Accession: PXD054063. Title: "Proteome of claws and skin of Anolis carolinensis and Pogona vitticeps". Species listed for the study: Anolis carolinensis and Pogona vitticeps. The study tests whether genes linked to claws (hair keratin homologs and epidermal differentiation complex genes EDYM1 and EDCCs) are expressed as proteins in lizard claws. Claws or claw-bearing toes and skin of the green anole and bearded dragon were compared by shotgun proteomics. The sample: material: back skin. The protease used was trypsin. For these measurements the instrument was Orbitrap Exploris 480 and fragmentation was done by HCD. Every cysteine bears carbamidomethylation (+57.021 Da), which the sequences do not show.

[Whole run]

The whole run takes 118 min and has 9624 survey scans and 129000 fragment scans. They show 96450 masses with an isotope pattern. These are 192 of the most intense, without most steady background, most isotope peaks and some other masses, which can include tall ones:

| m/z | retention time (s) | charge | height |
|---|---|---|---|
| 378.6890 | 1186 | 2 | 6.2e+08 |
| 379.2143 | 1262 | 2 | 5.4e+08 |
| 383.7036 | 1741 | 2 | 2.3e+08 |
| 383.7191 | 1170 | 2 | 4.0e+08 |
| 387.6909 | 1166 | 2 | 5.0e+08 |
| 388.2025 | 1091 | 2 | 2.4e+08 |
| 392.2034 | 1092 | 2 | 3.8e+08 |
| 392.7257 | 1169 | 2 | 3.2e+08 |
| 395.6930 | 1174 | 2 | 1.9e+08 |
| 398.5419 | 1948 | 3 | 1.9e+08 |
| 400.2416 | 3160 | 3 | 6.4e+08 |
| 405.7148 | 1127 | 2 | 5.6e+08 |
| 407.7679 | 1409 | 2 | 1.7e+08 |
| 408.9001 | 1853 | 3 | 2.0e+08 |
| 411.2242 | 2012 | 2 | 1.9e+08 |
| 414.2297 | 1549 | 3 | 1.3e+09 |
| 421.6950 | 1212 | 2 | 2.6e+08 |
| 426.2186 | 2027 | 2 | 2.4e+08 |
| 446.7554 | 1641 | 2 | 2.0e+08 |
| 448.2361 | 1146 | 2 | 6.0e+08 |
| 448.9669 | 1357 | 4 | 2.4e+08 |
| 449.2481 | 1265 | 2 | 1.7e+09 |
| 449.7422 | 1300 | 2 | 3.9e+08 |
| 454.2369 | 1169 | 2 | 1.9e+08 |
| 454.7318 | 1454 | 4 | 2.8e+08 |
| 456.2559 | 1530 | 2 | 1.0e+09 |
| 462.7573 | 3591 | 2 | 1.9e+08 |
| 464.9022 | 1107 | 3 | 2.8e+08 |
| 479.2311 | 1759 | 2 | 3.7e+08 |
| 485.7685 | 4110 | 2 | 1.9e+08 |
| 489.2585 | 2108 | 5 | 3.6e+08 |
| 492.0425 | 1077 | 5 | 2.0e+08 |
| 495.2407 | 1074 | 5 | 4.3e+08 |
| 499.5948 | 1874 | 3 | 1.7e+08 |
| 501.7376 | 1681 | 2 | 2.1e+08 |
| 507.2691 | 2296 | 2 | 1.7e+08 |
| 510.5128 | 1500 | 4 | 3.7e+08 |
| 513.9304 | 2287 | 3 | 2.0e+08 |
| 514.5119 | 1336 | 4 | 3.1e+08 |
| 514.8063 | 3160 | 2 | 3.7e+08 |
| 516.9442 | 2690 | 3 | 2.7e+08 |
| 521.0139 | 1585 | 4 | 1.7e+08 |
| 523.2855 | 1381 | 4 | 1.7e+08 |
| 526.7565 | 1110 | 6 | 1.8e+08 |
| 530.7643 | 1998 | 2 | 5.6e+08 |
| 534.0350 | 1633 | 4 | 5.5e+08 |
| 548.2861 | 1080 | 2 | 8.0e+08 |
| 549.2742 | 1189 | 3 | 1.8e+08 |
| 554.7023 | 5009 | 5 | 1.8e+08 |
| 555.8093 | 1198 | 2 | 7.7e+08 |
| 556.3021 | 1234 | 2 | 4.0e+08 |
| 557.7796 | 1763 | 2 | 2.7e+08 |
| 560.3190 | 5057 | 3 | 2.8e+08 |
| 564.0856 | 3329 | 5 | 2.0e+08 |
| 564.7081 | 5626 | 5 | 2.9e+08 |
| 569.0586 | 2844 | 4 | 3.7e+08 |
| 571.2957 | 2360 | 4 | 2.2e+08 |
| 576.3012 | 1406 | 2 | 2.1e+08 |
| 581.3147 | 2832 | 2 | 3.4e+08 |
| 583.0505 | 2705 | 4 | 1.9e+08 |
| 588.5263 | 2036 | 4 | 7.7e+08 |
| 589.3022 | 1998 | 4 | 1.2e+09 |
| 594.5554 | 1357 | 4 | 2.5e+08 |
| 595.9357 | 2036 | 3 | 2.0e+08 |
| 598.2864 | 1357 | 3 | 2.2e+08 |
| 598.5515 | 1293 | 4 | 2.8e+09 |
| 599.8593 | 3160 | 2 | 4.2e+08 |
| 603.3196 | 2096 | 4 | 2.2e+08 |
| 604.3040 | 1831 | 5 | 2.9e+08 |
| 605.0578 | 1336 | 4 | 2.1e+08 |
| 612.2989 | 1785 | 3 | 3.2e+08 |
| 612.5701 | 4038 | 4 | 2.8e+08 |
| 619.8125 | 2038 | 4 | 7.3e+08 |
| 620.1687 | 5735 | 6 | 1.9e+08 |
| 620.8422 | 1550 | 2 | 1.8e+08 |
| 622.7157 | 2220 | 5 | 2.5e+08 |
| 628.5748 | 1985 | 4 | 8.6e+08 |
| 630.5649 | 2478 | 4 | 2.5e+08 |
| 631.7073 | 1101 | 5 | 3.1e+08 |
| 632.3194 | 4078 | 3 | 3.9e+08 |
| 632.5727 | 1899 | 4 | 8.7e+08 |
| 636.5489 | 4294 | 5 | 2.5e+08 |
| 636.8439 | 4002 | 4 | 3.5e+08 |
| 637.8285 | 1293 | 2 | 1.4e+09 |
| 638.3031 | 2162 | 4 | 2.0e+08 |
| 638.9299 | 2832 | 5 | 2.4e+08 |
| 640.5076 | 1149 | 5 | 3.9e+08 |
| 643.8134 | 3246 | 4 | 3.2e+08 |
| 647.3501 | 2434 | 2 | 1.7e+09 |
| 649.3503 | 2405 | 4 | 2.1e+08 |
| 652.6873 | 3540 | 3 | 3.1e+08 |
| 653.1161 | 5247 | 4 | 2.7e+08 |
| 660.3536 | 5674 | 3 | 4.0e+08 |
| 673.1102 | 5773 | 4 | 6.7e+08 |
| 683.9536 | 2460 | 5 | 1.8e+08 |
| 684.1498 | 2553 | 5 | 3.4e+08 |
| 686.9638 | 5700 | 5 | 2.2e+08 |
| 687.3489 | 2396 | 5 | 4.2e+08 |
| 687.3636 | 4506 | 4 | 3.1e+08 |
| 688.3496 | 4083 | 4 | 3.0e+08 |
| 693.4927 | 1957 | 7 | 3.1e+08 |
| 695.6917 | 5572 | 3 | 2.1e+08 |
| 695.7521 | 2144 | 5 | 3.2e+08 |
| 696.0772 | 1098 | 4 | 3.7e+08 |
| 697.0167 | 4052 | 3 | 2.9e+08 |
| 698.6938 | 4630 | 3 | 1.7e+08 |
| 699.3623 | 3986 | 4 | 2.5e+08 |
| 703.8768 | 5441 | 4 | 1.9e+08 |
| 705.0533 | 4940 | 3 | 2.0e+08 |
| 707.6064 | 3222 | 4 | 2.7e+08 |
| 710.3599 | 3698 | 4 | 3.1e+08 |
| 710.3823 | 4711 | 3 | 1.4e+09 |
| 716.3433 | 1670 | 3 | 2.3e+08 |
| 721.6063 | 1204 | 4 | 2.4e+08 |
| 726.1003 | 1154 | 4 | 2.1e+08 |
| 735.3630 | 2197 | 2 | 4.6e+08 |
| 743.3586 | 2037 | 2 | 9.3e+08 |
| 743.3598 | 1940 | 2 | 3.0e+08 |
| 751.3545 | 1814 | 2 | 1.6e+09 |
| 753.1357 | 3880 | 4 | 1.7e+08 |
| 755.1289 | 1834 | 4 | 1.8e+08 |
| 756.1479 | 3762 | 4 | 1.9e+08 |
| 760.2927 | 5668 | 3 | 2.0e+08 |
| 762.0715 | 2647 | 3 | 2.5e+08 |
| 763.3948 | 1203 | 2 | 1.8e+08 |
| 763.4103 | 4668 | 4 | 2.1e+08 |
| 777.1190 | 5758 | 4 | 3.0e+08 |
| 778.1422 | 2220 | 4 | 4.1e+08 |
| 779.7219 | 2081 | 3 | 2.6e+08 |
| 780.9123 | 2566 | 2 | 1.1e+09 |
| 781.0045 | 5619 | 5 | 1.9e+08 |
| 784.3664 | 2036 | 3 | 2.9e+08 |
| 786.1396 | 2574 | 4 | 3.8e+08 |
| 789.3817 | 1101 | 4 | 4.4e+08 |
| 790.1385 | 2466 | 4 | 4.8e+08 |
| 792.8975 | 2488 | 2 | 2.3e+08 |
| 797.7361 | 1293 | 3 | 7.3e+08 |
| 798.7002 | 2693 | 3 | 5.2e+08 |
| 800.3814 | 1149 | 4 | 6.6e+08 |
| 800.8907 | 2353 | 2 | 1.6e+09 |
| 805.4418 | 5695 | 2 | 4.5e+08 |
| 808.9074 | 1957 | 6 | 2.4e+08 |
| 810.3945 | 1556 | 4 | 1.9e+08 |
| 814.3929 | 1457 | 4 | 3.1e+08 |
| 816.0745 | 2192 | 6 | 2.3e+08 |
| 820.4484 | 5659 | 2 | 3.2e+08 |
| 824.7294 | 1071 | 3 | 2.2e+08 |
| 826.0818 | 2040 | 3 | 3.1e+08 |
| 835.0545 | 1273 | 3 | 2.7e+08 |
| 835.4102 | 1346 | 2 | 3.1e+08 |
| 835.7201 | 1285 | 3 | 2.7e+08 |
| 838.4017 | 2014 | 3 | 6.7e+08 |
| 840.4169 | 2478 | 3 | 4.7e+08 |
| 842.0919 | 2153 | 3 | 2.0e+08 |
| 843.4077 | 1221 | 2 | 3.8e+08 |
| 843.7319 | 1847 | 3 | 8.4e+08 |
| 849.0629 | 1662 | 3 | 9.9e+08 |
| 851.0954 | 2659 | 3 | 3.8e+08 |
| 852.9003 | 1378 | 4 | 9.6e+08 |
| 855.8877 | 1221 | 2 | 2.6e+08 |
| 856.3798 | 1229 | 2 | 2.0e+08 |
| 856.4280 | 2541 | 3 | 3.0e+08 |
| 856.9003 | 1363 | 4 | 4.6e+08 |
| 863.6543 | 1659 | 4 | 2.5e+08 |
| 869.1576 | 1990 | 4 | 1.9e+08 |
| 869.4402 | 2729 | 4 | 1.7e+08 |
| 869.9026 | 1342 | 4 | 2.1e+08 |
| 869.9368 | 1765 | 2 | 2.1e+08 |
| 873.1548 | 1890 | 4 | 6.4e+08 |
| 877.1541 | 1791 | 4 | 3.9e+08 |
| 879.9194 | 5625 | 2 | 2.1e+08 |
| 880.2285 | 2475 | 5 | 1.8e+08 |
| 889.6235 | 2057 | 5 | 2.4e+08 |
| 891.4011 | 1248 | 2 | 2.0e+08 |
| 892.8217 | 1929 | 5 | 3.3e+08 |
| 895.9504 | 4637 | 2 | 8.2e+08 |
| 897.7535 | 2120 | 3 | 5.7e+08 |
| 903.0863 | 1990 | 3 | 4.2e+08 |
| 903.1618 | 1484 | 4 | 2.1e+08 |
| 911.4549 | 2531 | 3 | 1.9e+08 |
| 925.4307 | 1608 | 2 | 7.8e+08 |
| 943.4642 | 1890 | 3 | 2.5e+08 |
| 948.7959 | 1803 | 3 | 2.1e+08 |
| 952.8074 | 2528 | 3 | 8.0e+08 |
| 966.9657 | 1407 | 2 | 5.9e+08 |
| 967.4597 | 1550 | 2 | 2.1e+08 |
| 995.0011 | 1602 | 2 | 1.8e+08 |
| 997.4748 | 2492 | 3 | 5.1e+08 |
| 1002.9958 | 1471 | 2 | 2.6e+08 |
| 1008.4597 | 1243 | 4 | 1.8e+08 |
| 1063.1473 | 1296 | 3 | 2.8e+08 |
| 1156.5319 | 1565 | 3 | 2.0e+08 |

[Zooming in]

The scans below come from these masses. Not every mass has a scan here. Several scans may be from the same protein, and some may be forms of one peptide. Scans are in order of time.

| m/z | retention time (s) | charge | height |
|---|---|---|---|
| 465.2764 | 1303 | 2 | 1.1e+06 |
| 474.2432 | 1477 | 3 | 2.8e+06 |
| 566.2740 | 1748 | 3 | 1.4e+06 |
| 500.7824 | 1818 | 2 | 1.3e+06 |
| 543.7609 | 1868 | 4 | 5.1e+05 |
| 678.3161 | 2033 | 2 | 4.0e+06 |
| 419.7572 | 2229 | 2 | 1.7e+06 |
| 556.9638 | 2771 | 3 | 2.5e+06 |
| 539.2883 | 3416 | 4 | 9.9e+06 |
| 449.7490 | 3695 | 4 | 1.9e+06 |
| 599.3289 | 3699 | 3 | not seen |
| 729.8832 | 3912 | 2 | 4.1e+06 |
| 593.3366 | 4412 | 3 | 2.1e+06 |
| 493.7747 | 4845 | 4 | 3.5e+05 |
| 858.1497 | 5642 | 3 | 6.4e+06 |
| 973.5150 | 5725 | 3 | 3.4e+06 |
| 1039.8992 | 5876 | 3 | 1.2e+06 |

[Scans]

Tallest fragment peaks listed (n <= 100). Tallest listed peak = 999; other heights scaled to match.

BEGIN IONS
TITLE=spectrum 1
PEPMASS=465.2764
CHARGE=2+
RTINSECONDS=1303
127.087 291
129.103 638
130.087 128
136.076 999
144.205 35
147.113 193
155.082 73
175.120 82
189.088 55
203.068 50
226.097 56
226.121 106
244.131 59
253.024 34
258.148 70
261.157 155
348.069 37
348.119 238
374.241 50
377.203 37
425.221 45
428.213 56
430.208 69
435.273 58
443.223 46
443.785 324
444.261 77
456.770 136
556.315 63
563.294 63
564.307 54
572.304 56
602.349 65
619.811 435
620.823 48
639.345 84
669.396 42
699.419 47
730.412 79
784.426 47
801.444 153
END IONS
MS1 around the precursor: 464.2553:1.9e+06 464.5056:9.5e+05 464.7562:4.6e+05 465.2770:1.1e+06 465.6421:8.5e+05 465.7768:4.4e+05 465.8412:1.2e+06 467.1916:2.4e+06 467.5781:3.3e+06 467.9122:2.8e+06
Assignment: KAQDLINK (98%)
From: Nebulin isoform X1 (NEB, A0ABM5F1Q5)
Explained peaks: y1 at 147.113, y2 at 261.157, y3 at 374.241, y5 at 602.349, y6 at 730.412, y7 at 801.444, b4 at 443.223, b5 at 556.315, b6 at 669.396, y1-H2O at 129.103, y1-NH3 at 130.087, y2-NH3 at 244.131, y7-NH3 at 784.426, b4-H2O at 425.221, AQDL internal at 428.213

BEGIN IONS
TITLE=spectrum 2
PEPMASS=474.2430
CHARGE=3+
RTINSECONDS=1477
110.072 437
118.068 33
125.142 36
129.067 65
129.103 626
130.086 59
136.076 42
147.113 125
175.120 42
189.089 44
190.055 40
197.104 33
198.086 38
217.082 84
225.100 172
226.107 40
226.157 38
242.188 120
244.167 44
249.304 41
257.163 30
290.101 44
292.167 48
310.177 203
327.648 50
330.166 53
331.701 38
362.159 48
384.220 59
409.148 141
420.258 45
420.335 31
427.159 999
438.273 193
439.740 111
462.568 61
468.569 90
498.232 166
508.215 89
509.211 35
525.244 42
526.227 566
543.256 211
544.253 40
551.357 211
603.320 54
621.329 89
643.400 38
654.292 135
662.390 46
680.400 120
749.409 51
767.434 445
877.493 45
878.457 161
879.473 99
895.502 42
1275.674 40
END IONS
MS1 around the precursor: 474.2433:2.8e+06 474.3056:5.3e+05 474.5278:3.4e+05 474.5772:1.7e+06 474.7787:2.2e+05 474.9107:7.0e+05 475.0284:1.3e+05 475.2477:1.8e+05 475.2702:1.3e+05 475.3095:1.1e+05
Assignment: HSSDVQSELKYK (99%)
From: Nebulin isoform X1 (NEB, A0ABM5F1Q5)
Explained peaks: y1 at 147.113, y2 at 310.177, y3 at 438.273, y4 at 551.357, y5 at 680.400, y6 at 767.434, y6^2+ at 384.220, b2 at 225.100, b4 at 427.159, b5 at 526.227, b6 at 654.292, b6^2+ at 327.648, y1-H2O at 129.103, y1-NH3 at 130.086, y2-H2O at 292.167, y5-H2O at 662.390, y5-H2O^2+ at 331.701, y7-NH3 at 878.457, y7-NH3^2+ at 439.740, b4-H2O at 409.148, b5-H2O at 508.215, b7-H2O^2+ at 362.159, a2 at 197.104, a5 at 498.232, p-NH3^3+ at 468.569, SE-CO internal at 189.089, SE internal at 217.082, LK internal at 242.188, SSD internal at 290.101, SEL internal at 330.166, immonium H at 110.072, immonium Y at 136.076

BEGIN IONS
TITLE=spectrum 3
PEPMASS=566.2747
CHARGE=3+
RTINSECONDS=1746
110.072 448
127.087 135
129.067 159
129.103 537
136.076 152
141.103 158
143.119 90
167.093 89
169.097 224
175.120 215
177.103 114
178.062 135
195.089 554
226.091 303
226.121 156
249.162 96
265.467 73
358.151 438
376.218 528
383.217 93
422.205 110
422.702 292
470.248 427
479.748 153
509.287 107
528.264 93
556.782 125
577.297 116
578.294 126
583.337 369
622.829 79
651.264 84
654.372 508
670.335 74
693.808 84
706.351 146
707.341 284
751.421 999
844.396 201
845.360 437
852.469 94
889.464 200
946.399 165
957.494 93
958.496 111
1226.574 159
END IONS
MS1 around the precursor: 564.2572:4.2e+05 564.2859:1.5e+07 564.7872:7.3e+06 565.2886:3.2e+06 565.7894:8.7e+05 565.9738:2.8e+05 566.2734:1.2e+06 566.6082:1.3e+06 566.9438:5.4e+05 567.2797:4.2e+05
Assignment: GHYIGSDDTPALSHAR (99%)
From: Nebulin isoform X1 (NEB, A0ABM5F1Q5)
Explained peaks: y1 at 175.120, y3 at 383.217, y4 at 470.248, y5 at 583.337, y6 at 654.372, y7 at 751.421, y7^2+ at 376.218, y8 at 852.469, y12 at 1226.574, y13^2+ at 670.335, b2 at 195.089, b3 at 358.151, b5 at 528.264, b9 at 946.399, a2 at 167.093, PA-CO internal at 141.103, PA internal at 169.097, immonium H at 110.072, immonium Y at 136.076

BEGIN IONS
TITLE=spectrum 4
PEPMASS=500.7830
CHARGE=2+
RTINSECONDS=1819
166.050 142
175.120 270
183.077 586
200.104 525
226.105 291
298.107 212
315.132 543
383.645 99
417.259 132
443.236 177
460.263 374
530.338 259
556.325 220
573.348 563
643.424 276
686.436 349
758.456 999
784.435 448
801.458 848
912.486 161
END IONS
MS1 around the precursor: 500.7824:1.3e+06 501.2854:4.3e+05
Assignment: AQDLINK(carb)R (90%)
From: Nebulin isoform X1 (NEB, A0ABM5F1Q5)
Explained peaks: y1 at 175.120, y3 at 460.263, y4 at 573.348, y5 at 686.436, y6 at 801.458, b2 at 200.104, b3 at 315.132, y3-NH3 at 443.236, y4-NH3 at 556.325, y6-NH3 at 784.435, y7-NH3 at 912.486, b2-NH3 at 183.077, b3-NH3 at 298.107

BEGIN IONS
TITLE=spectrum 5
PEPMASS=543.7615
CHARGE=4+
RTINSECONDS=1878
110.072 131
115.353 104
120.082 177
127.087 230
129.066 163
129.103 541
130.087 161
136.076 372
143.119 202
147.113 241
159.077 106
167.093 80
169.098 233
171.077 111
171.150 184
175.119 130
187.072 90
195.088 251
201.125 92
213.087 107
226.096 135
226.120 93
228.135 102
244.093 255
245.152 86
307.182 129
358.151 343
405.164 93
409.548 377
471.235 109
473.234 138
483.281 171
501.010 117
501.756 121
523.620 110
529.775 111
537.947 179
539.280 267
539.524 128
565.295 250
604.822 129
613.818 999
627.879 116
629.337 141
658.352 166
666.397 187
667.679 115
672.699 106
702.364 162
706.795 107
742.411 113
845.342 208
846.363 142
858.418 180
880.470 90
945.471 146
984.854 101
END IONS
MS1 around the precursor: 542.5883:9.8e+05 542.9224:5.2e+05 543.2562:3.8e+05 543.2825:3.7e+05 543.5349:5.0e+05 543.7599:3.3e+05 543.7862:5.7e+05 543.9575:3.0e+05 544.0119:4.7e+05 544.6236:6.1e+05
Relative to scan 3, the neutral mass is about 475.21 Da heavier. Recurring here: that scan's b2 and b3. Moved by the same mass, divided by the ion's charge: that scan's y3 to 858.418 (y7 here), y7^2+ to 613.818 (y11^2+ here).
Assignment: GHYIGSDDTPALSHAREMSK (99%)
From: Nebulin isoform X1 (NEB, A0ABM5F1Q5)
Explained peaks: y1 at 147.113, y7 at 858.418, y8^2+ at 473.234, y9^2+ at 529.775, y10^2+ at 565.295, y11^2+ at 613.818, y11^3+ at 409.548, b2 at 195.088, b3 at 358.151, b4 at 471.235, b8 at 845.342, y1-H2O at 129.103, y1-NH3 at 130.087, a2 at 167.093, PA internal at 169.098, LS internal at 201.125, immonium H at 110.072, immonium Y at 136.076

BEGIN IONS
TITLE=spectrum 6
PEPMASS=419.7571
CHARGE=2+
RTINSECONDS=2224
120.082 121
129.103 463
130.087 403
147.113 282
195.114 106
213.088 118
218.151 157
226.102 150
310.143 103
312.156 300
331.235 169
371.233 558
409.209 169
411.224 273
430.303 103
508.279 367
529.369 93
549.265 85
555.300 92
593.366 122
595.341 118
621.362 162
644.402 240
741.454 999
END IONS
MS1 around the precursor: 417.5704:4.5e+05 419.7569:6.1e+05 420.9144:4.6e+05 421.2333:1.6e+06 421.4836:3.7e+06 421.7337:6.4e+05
Assignment: PPDVVLAK (99%)
From: Nebulin isoform X1 (NEB, A0ABM5F1Q5)
Explained peaks: y1 at 147.113, y2 at 218.151, y3 at 331.235, y4 at 430.303, y5 at 529.369, y6 at 644.402, y7 at 741.454, y7^2+ at 371.233, b2 at 195.114, b3 at 310.143, b4 at 409.209, b5 at 508.279, b6 at 621.362, y1-H2O at 129.103, y1-NH3 at 130.087, a6 at 593.366, PD internal at 213.088, PDV internal at 312.156, PDVV internal at 411.224

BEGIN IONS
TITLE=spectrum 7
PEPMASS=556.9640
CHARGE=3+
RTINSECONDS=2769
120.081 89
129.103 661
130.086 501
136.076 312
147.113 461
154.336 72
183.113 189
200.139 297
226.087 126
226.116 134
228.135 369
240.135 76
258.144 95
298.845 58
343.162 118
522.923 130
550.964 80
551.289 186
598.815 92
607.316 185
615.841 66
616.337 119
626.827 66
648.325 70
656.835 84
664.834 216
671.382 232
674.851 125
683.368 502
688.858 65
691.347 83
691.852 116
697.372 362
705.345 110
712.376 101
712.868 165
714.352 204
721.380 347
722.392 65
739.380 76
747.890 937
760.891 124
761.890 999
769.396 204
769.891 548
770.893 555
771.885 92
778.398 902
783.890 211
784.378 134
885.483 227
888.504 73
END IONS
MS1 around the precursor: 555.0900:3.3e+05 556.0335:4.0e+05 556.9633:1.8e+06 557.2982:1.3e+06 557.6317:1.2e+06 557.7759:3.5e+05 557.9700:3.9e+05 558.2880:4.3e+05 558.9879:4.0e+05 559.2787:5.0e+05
Assignment: LNIDRLYREGYEK (99%)
From: Nebulin isoform X1 (NEB, A0ABM5F1Q5)
Explained peaks: y1 at 147.113, y9^2+ at 607.316, y10^2+ at 664.834, y11^2+ at 721.380, y12^2+ at 778.398, b2 at 228.135, b7 at 888.504, b10^2+ at 615.841, b11^2+ at 697.372, b12^2+ at 761.890, y1-H2O at 129.103, y1-NH3 at 130.086, y2-H2O at 258.144, y9-NH3^2+ at 598.815, y11-H2O^2+ at 712.376, y11-NH3^2+ at 712.868, y12-H2O^2+ at 769.396, y12-NH3^2+ at 769.891, b11-NH3^2+ at 688.858, a2 at 200.139, p-H2O^3+ at 550.964, p-NH3^3+ at 551.289, NID internal at 343.162, immonium Y at 136.076

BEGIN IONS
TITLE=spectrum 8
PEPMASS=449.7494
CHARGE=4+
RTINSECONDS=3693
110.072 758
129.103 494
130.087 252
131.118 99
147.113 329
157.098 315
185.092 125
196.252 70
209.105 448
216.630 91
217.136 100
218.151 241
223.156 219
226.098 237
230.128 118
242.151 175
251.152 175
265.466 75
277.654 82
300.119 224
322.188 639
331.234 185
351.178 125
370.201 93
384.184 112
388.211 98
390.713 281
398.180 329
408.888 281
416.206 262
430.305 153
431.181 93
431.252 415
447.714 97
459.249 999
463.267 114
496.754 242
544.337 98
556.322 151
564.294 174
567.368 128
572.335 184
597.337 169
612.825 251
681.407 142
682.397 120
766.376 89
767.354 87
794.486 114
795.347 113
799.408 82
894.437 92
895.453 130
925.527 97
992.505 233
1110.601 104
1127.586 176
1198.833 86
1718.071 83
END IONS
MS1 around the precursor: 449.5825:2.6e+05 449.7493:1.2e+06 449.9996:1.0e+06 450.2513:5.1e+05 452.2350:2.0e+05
Assignment: AHIHIPSDMINHVLAK (99%)
From: Nebulin isoform X1 (NEB, A0ABM5F1Q5)
Explained peaks: y1 at 147.113, y2 at 218.151, y3 at 331.234, y4 at 430.305, y5 at 567.368, y6 at 681.407, y7 at 794.486, y8 at 925.527, y8^2+ at 463.267, y10 at 1127.586, y10^2+ at 564.294, y11^2+ at 612.825, y11^3+ at 408.888, b2 at 209.105, b3 at 322.188, b4 at 459.249, b4^2+ at 230.128, b5 at 572.335, y1-H2O at 129.103, y1-NH3 at 130.087, a4 at 431.252, a5 at 544.337, PS-CO internal at 157.098, PS internal at 185.092, HI-CO internal at 223.156, HI internal at 251.152, PSD internal at 300.119, NHV internal at 351.178, HIH internal at 388.211, immonium H at 110.072

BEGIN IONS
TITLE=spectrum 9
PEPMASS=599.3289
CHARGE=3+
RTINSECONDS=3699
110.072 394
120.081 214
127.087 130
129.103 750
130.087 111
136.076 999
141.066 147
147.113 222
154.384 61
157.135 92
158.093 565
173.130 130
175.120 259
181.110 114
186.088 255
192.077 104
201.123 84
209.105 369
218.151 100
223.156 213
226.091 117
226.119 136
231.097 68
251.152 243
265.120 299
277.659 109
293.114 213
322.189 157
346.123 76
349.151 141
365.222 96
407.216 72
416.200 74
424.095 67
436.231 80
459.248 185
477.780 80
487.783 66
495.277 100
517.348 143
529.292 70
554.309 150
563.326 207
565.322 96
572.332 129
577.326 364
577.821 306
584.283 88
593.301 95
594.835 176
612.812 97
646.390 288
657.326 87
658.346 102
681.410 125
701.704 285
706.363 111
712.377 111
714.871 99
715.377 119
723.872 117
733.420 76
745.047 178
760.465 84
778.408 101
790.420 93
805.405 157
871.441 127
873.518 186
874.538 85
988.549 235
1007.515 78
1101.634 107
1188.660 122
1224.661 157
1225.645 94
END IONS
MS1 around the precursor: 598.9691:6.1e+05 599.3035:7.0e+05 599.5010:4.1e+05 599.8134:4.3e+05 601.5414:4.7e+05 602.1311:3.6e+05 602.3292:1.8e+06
The same neutral mass as scan 8, at another charge and at about the same time. The peaks in common include that scan's b2, b3, b4, b5, y1, y2 and y6.
Assignment: AHIHIPSDMINHVLAK (99%)
From: Nebulin isoform X1 (NEB, A0ABM5F1Q5)
Explained peaks: y1 at 147.113, y2 at 218.151, y6 at 681.410, y11 at 1224.661, b2 at 209.105, b3 at 322.189, b4 at 459.248, b5 at 572.332, b8 at 871.441, b8^2+ at 436.231, y1-H2O at 129.103, y1-NH3 at 130.087, y2-NH3 at 201.123, a2 at 181.110, immonium H at 110.072
Apparently also in the isolation window: NAYEESLDNLETIKR (3+), giving y1 at 175.120, b2 at 186.088, b3 at 349.151, y4 at 517.348, y5 at 646.390, y7 at 873.518, y8 at 988.549, y9 at 1101.634, y10 at 1188.660

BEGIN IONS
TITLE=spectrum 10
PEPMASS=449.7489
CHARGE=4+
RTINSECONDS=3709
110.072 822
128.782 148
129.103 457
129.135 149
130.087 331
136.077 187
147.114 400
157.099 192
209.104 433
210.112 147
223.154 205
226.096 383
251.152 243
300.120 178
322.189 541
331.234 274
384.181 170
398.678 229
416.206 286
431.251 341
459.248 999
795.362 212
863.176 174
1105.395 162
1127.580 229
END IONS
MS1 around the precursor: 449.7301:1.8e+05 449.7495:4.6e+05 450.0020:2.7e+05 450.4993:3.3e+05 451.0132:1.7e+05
The same neutral mass as scan 9, at another charge and at about the same time. Shared peaks include scan 9's b2, b3, b4 and y1.
Assignment: AHIHIPSDMINHVLAK (90%)
From: Nebulin isoform X1 (NEB, A0ABM5F1Q5)
Explained peaks: y1 at 147.114, y3 at 331.234, y10 at 1127.580, b2 at 209.104, b3 at 322.189, b4 at 459.248, y1-H2O at 129.103, y1-NH3 at 130.087, a4 at 431.251, HI-CO internal at 223.154, HI internal at 251.152, PSD internal at 300.120, immonium H at 110.072

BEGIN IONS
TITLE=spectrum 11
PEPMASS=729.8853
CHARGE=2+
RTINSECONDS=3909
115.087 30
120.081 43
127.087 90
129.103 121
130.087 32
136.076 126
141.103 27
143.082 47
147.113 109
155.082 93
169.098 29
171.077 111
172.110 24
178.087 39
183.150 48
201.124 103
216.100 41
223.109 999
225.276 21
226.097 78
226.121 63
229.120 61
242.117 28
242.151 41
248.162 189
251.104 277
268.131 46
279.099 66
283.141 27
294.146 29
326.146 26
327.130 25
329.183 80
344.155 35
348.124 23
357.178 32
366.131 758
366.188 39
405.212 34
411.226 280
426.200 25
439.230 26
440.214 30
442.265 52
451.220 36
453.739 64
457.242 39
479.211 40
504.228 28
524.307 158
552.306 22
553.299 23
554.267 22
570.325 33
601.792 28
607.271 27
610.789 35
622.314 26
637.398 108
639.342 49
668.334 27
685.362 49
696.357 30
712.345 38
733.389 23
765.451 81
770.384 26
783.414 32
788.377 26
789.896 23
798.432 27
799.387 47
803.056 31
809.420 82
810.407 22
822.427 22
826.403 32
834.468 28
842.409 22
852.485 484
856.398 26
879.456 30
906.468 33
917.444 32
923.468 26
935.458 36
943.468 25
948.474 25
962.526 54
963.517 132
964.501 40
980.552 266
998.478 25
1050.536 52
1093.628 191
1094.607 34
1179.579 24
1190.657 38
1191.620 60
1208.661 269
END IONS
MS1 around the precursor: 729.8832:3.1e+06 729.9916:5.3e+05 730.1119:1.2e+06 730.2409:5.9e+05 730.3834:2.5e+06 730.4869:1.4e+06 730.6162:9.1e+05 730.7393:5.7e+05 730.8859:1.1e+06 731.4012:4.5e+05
Assignment: SYDLQSQLLYTK (99%)
From: Nebulin isoform X1 (NEB, A0ABM5F1Q5)
Explained peaks: y1 at 147.113, y2 at 248.162, y3 at 411.226, y4 at 524.307, y5 at 637.398, y6 at 765.451, y7 at 852.485, y8 at 980.552, y9 at 1093.628, y10 at 1208.661, b2 at 251.104, b3 at 366.131, b4 at 479.211, b5 at 607.271, b8 at 935.458, y1-H2O at 129.103, y1-NH3 at 130.087, y7-H2O at 834.468, y8-H2O at 962.526, y8-NH3 at 963.517, y10-H2O at 1190.657, y10-NH3 at 1191.620, b3-H2O at 348.124, b8-H2O at 917.444, a2 at 223.109, a4 at 451.220, DL-CO internal at 201.124, QS internal at 216.100, DL internal at 229.120, LQ internal at 242.151, YD internal at 279.099, QSQ-H2O internal at 326.146, LQS internal at 329.183, QSQ internal at 344.155, DLQ internal at 357.178, SQLL internal at 442.265, LQSQ internal at 457.242, immonium Y at 136.076

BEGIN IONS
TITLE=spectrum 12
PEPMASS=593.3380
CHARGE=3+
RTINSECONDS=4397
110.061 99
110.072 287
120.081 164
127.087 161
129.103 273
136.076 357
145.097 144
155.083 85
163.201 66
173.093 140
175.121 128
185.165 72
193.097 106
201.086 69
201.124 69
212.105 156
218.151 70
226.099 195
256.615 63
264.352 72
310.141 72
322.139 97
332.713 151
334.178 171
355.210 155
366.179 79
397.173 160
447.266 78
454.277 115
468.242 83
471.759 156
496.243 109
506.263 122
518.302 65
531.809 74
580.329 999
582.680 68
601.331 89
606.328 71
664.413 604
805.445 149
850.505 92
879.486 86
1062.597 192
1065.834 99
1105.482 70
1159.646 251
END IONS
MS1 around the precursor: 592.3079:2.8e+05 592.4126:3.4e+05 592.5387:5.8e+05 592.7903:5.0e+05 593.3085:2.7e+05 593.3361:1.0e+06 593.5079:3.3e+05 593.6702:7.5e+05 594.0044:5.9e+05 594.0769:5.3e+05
Assignment: ATGYLLPPDSVPLVHAK (99%)
From: Nebulin isoform X1 (NEB, A0ABM5F1Q5)
Explained peaks: y2 at 218.151, y3 at 355.210, y4 at 454.277, y6 at 664.413, y6^2+ at 332.713, y8 at 850.505, y10 at 1062.597, y10^2+ at 531.809, y11 at 1159.646, y11^2+ at 580.329, b2 at 173.093, b5 at 506.263, y1-H2O at 129.103, y2-NH3 at 201.124, b2-H2O at 155.083, b3-H2O at 212.105, b6-H2O at 601.331, a2 at 145.097, PPD internal at 310.141, TGY internal at 322.139, GYL internal at 334.178, PPDS internal at 397.173, PPDSV internal at 496.243, immonium H at 110.072, immonium Y at 136.076

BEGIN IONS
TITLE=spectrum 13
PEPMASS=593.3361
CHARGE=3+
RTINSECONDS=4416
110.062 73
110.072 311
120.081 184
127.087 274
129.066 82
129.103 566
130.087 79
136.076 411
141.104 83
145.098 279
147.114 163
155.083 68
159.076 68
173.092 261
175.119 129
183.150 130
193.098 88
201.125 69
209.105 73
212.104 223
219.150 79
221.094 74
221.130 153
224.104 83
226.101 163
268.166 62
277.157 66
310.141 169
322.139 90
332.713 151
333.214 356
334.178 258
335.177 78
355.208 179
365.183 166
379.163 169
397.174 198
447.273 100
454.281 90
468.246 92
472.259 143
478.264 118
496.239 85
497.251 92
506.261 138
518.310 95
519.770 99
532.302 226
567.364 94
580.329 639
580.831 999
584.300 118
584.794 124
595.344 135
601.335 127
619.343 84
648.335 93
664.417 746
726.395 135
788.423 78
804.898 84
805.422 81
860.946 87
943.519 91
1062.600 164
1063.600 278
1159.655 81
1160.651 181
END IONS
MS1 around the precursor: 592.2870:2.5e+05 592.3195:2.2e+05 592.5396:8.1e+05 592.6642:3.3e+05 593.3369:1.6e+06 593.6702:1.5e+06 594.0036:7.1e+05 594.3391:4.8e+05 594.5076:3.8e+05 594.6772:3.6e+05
The same precursor as scan 12 and at about the same time. Shared peaks include that scan's b5, y3, y4, y6, y6^2+, y10, y11 and y11^2+.
Assignment: ATGYLLPPDSVPLVHAK (99%)
From: Nebulin isoform X1 (NEB, A0ABM5F1Q5)
Explained peaks: y1 at 147.114, y3 at 355.208, y4 at 454.281, y5 at 567.364, y6 at 664.417, y6^2+ at 332.713, y10 at 1062.600, y11 at 1159.655, y11^2+ at 580.329, b2 at 173.092, b5 at 506.261, b6 at 619.343, y1-H2O at 129.103, y1-NH3 at 130.087, y2-NH3 at 201.125, b2-H2O at 155.083, b3-H2O at 212.104, b6-H2O at 601.335, a2 at 145.098, PPD internal at 310.141, TGY internal at 322.139, GYL internal at 334.178, PPDS internal at 397.174, PLVH internal at 447.273, PPDSV internal at 496.239, PLVHA internal at 518.310, immonium H at 110.072, immonium Y at 136.076

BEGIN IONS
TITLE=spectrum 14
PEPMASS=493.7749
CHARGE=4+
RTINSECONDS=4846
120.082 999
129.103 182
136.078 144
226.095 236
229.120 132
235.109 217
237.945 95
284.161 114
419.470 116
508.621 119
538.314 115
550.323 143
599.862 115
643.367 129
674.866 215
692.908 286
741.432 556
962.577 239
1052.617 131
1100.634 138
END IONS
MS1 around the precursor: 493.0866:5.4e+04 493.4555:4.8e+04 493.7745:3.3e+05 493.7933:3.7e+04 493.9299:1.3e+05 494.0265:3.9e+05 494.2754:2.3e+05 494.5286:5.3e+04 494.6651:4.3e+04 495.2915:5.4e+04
Assignment: IDDFPSVVHSLAFQKIR (90%)
From: Nebulin isoform X1 (NEB, A0ABM5F1Q5)
Explained peaks: y8 at 962.577, y9^2+ at 550.323, y10^2+ at 599.862, y12^2+ at 692.908, y13^2+ at 741.432, b2 at 229.120, PSV internal at 284.161, immonium F at 120.082

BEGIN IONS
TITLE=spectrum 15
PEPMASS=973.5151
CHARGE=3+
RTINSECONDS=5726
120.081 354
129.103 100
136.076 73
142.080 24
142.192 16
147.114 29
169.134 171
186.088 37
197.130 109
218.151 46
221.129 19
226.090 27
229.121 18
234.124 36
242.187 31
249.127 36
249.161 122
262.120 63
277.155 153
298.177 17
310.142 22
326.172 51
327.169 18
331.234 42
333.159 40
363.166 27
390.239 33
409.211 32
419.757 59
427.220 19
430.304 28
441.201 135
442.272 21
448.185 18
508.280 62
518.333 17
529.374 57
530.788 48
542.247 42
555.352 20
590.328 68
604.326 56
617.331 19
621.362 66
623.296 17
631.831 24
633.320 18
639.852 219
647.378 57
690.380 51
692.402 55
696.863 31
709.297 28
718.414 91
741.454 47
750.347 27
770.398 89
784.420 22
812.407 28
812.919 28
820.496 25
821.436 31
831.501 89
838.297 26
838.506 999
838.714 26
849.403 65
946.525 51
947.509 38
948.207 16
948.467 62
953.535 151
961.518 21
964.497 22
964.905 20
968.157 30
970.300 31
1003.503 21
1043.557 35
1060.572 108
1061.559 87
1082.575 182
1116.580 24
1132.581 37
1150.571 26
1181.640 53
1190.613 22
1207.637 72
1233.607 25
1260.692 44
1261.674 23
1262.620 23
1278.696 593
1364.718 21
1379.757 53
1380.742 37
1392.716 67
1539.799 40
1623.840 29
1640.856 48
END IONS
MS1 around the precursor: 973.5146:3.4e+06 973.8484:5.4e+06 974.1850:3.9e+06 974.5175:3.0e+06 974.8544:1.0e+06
Compared with scan 6, this peptide measures about 2080.02 Da heavier. Shared peaks include that scan's y1, y2, y3, y4, y5 and y7.
Assignment: LYIKEAIDNFANFTPVEDPPDVVLAK (99%)
From: Nebulin isoform X1 (NEB, A0ABM5F1Q5)
Explained peaks: y1 at 147.114, y2 at 218.151, y3 at 331.234, y4 at 430.304, y5 at 529.374, y7 at 741.454, y8 at 838.506, y8^2+ at 419.757, y9 at 953.535, y10 at 1082.575, y11 at 1181.640, y13 at 1379.757, y13^2+ at 690.380, b2 at 277.155, b3 at 390.239, b4 at 518.333, b5 at 647.378, b6 at 718.414, b7 at 831.501, b8 at 946.525, b9 at 1060.572, b9^2+ at 530.788, b10 at 1207.637, b10^2+ at 604.326, b12 at 1392.716, b12^2+ at 696.863, b13 at 1539.799, b13^2+ at 770.398, b14 at 1640.856, y1-H2O at 129.103, y8-H2O at 820.496, y12-H2O at 1260.692, y12-NH3 at 1261.674, y15-NH3 at 1623.840, b10-NH3 at 1190.613, b14-NH3^2+ at 812.407, a2 at 249.161, a12 at 1364.718, PV-CO internal at 169.134, AN internal at 186.088, PV internal at 197.130, ID internal at 229.121, NF-CO internal at 234.124, IK internal at 242.187, NF internal at 262.120, TPV internal at 298.177, DPP internal at 310.142, PVE internal at 326.172, NFA internal at 333.159, NFT internal at 363.166, PPDV internal at 409.211, TPVE internal at 427.220, PVED internal at 441.201, DNFA internal at 448.185, PPDVV internal at 508.280, PPDVVL internal at 621.362, immonium F at 120.081, immonium Y at 136.076

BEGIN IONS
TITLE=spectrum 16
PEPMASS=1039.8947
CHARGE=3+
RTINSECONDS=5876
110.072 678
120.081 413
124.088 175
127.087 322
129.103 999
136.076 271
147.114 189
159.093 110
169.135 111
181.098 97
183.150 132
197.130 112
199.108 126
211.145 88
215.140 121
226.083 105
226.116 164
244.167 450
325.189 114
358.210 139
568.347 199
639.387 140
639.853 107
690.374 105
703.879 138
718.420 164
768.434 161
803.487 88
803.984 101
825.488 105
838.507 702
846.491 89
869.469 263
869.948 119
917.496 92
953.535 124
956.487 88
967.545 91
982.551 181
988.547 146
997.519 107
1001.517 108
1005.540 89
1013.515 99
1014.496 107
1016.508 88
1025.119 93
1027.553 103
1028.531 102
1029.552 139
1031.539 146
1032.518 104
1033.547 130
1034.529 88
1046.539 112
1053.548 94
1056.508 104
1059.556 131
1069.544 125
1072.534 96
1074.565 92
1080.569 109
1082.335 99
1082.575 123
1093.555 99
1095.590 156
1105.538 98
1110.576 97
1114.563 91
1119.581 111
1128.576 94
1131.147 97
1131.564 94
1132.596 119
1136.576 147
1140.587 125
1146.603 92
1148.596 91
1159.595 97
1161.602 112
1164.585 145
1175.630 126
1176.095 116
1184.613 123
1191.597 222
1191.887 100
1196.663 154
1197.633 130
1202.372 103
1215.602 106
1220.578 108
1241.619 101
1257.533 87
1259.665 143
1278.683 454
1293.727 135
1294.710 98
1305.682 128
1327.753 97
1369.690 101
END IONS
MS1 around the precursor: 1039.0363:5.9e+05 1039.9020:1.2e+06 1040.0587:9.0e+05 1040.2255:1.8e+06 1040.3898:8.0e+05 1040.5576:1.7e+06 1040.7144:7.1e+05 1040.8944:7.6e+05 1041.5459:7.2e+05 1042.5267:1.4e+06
Assignment: RLYIK(carb)EAIDNFANFTPVEDPPDVVLAK (25%); alternatively (carb)-RLYIKEAIDNFANFTPVEDPPDVVLAK (5%)
From: Nebulin isoform X1 (NEB, A0ABM5F1Q5), if the peptide is right
Explained peaks for the first candidate: y1 at 147.114, y8 at 838.507, y9 at 953.535, y10 at 1082.575, y12 at 1278.683, y12^2+ at 639.853, y13^2+ at 690.374, y21^2+ at 1136.576, b6 at 846.491, b10 at 1259.665, b11^2+ at 703.879, b14^2+ at 869.948, b19^2+ at 1140.587, y1-H2O at 129.103, b2-NH3^2+ at 127.087, b19-H2O^2+ at 1131.564, immonium F at 120.081, immonium Y at 136.076

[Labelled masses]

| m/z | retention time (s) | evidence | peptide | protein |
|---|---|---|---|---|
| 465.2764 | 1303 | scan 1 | KAQDLINK | NEB |
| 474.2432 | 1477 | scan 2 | HSSDVQSELKYK | NEB |
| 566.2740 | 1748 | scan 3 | GHYIGSDDTPALSHAR | NEB |
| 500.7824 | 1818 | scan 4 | AQDLINK(carb)R | NEB |
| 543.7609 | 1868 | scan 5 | GHYIGSDDTPALSHAREMSK | NEB |
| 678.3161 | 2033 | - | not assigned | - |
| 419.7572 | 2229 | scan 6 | PPDVVLAK | NEB |
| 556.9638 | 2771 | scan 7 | LNIDRLYREGYEK | NEB |
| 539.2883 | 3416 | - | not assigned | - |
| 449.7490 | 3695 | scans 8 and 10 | AHIHIPSDMINHVLAK | NEB |
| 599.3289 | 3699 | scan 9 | AHIHIPSDMINHVLAK | NEB |
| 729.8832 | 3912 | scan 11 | SYDLQSQLLYTK | NEB |
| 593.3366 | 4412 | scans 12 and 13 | ATGYLLPPDSVPLVHAK | NEB |
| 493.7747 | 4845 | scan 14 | IDDFPSVVHSLAFQKIR | NEB |
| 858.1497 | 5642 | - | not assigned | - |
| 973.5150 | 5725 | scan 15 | LYIKEAIDNFANFTPVEDPPDVVLAK | NEB |
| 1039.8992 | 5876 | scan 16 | RLYIK(carb)EAIDNFANFTPVEDPPDVVLAK (only a guess) | NEB, if the peptide is right |

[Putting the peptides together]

- Scans 1, 2, 3, 4, 5, 6, 7, 8, 9, 10, 11, 12, 13, 14 and 15: 12 peptides of Nebulin isoform X1 (NEB, A0ABM5F1Q5). These scans cover residues 4705-4733, 4861-4895, 4915-4934, 4994-5010, 5024-5039, 5107-5118 and 5254-5266 of its 7282 residues. Scan 16 may belong here too.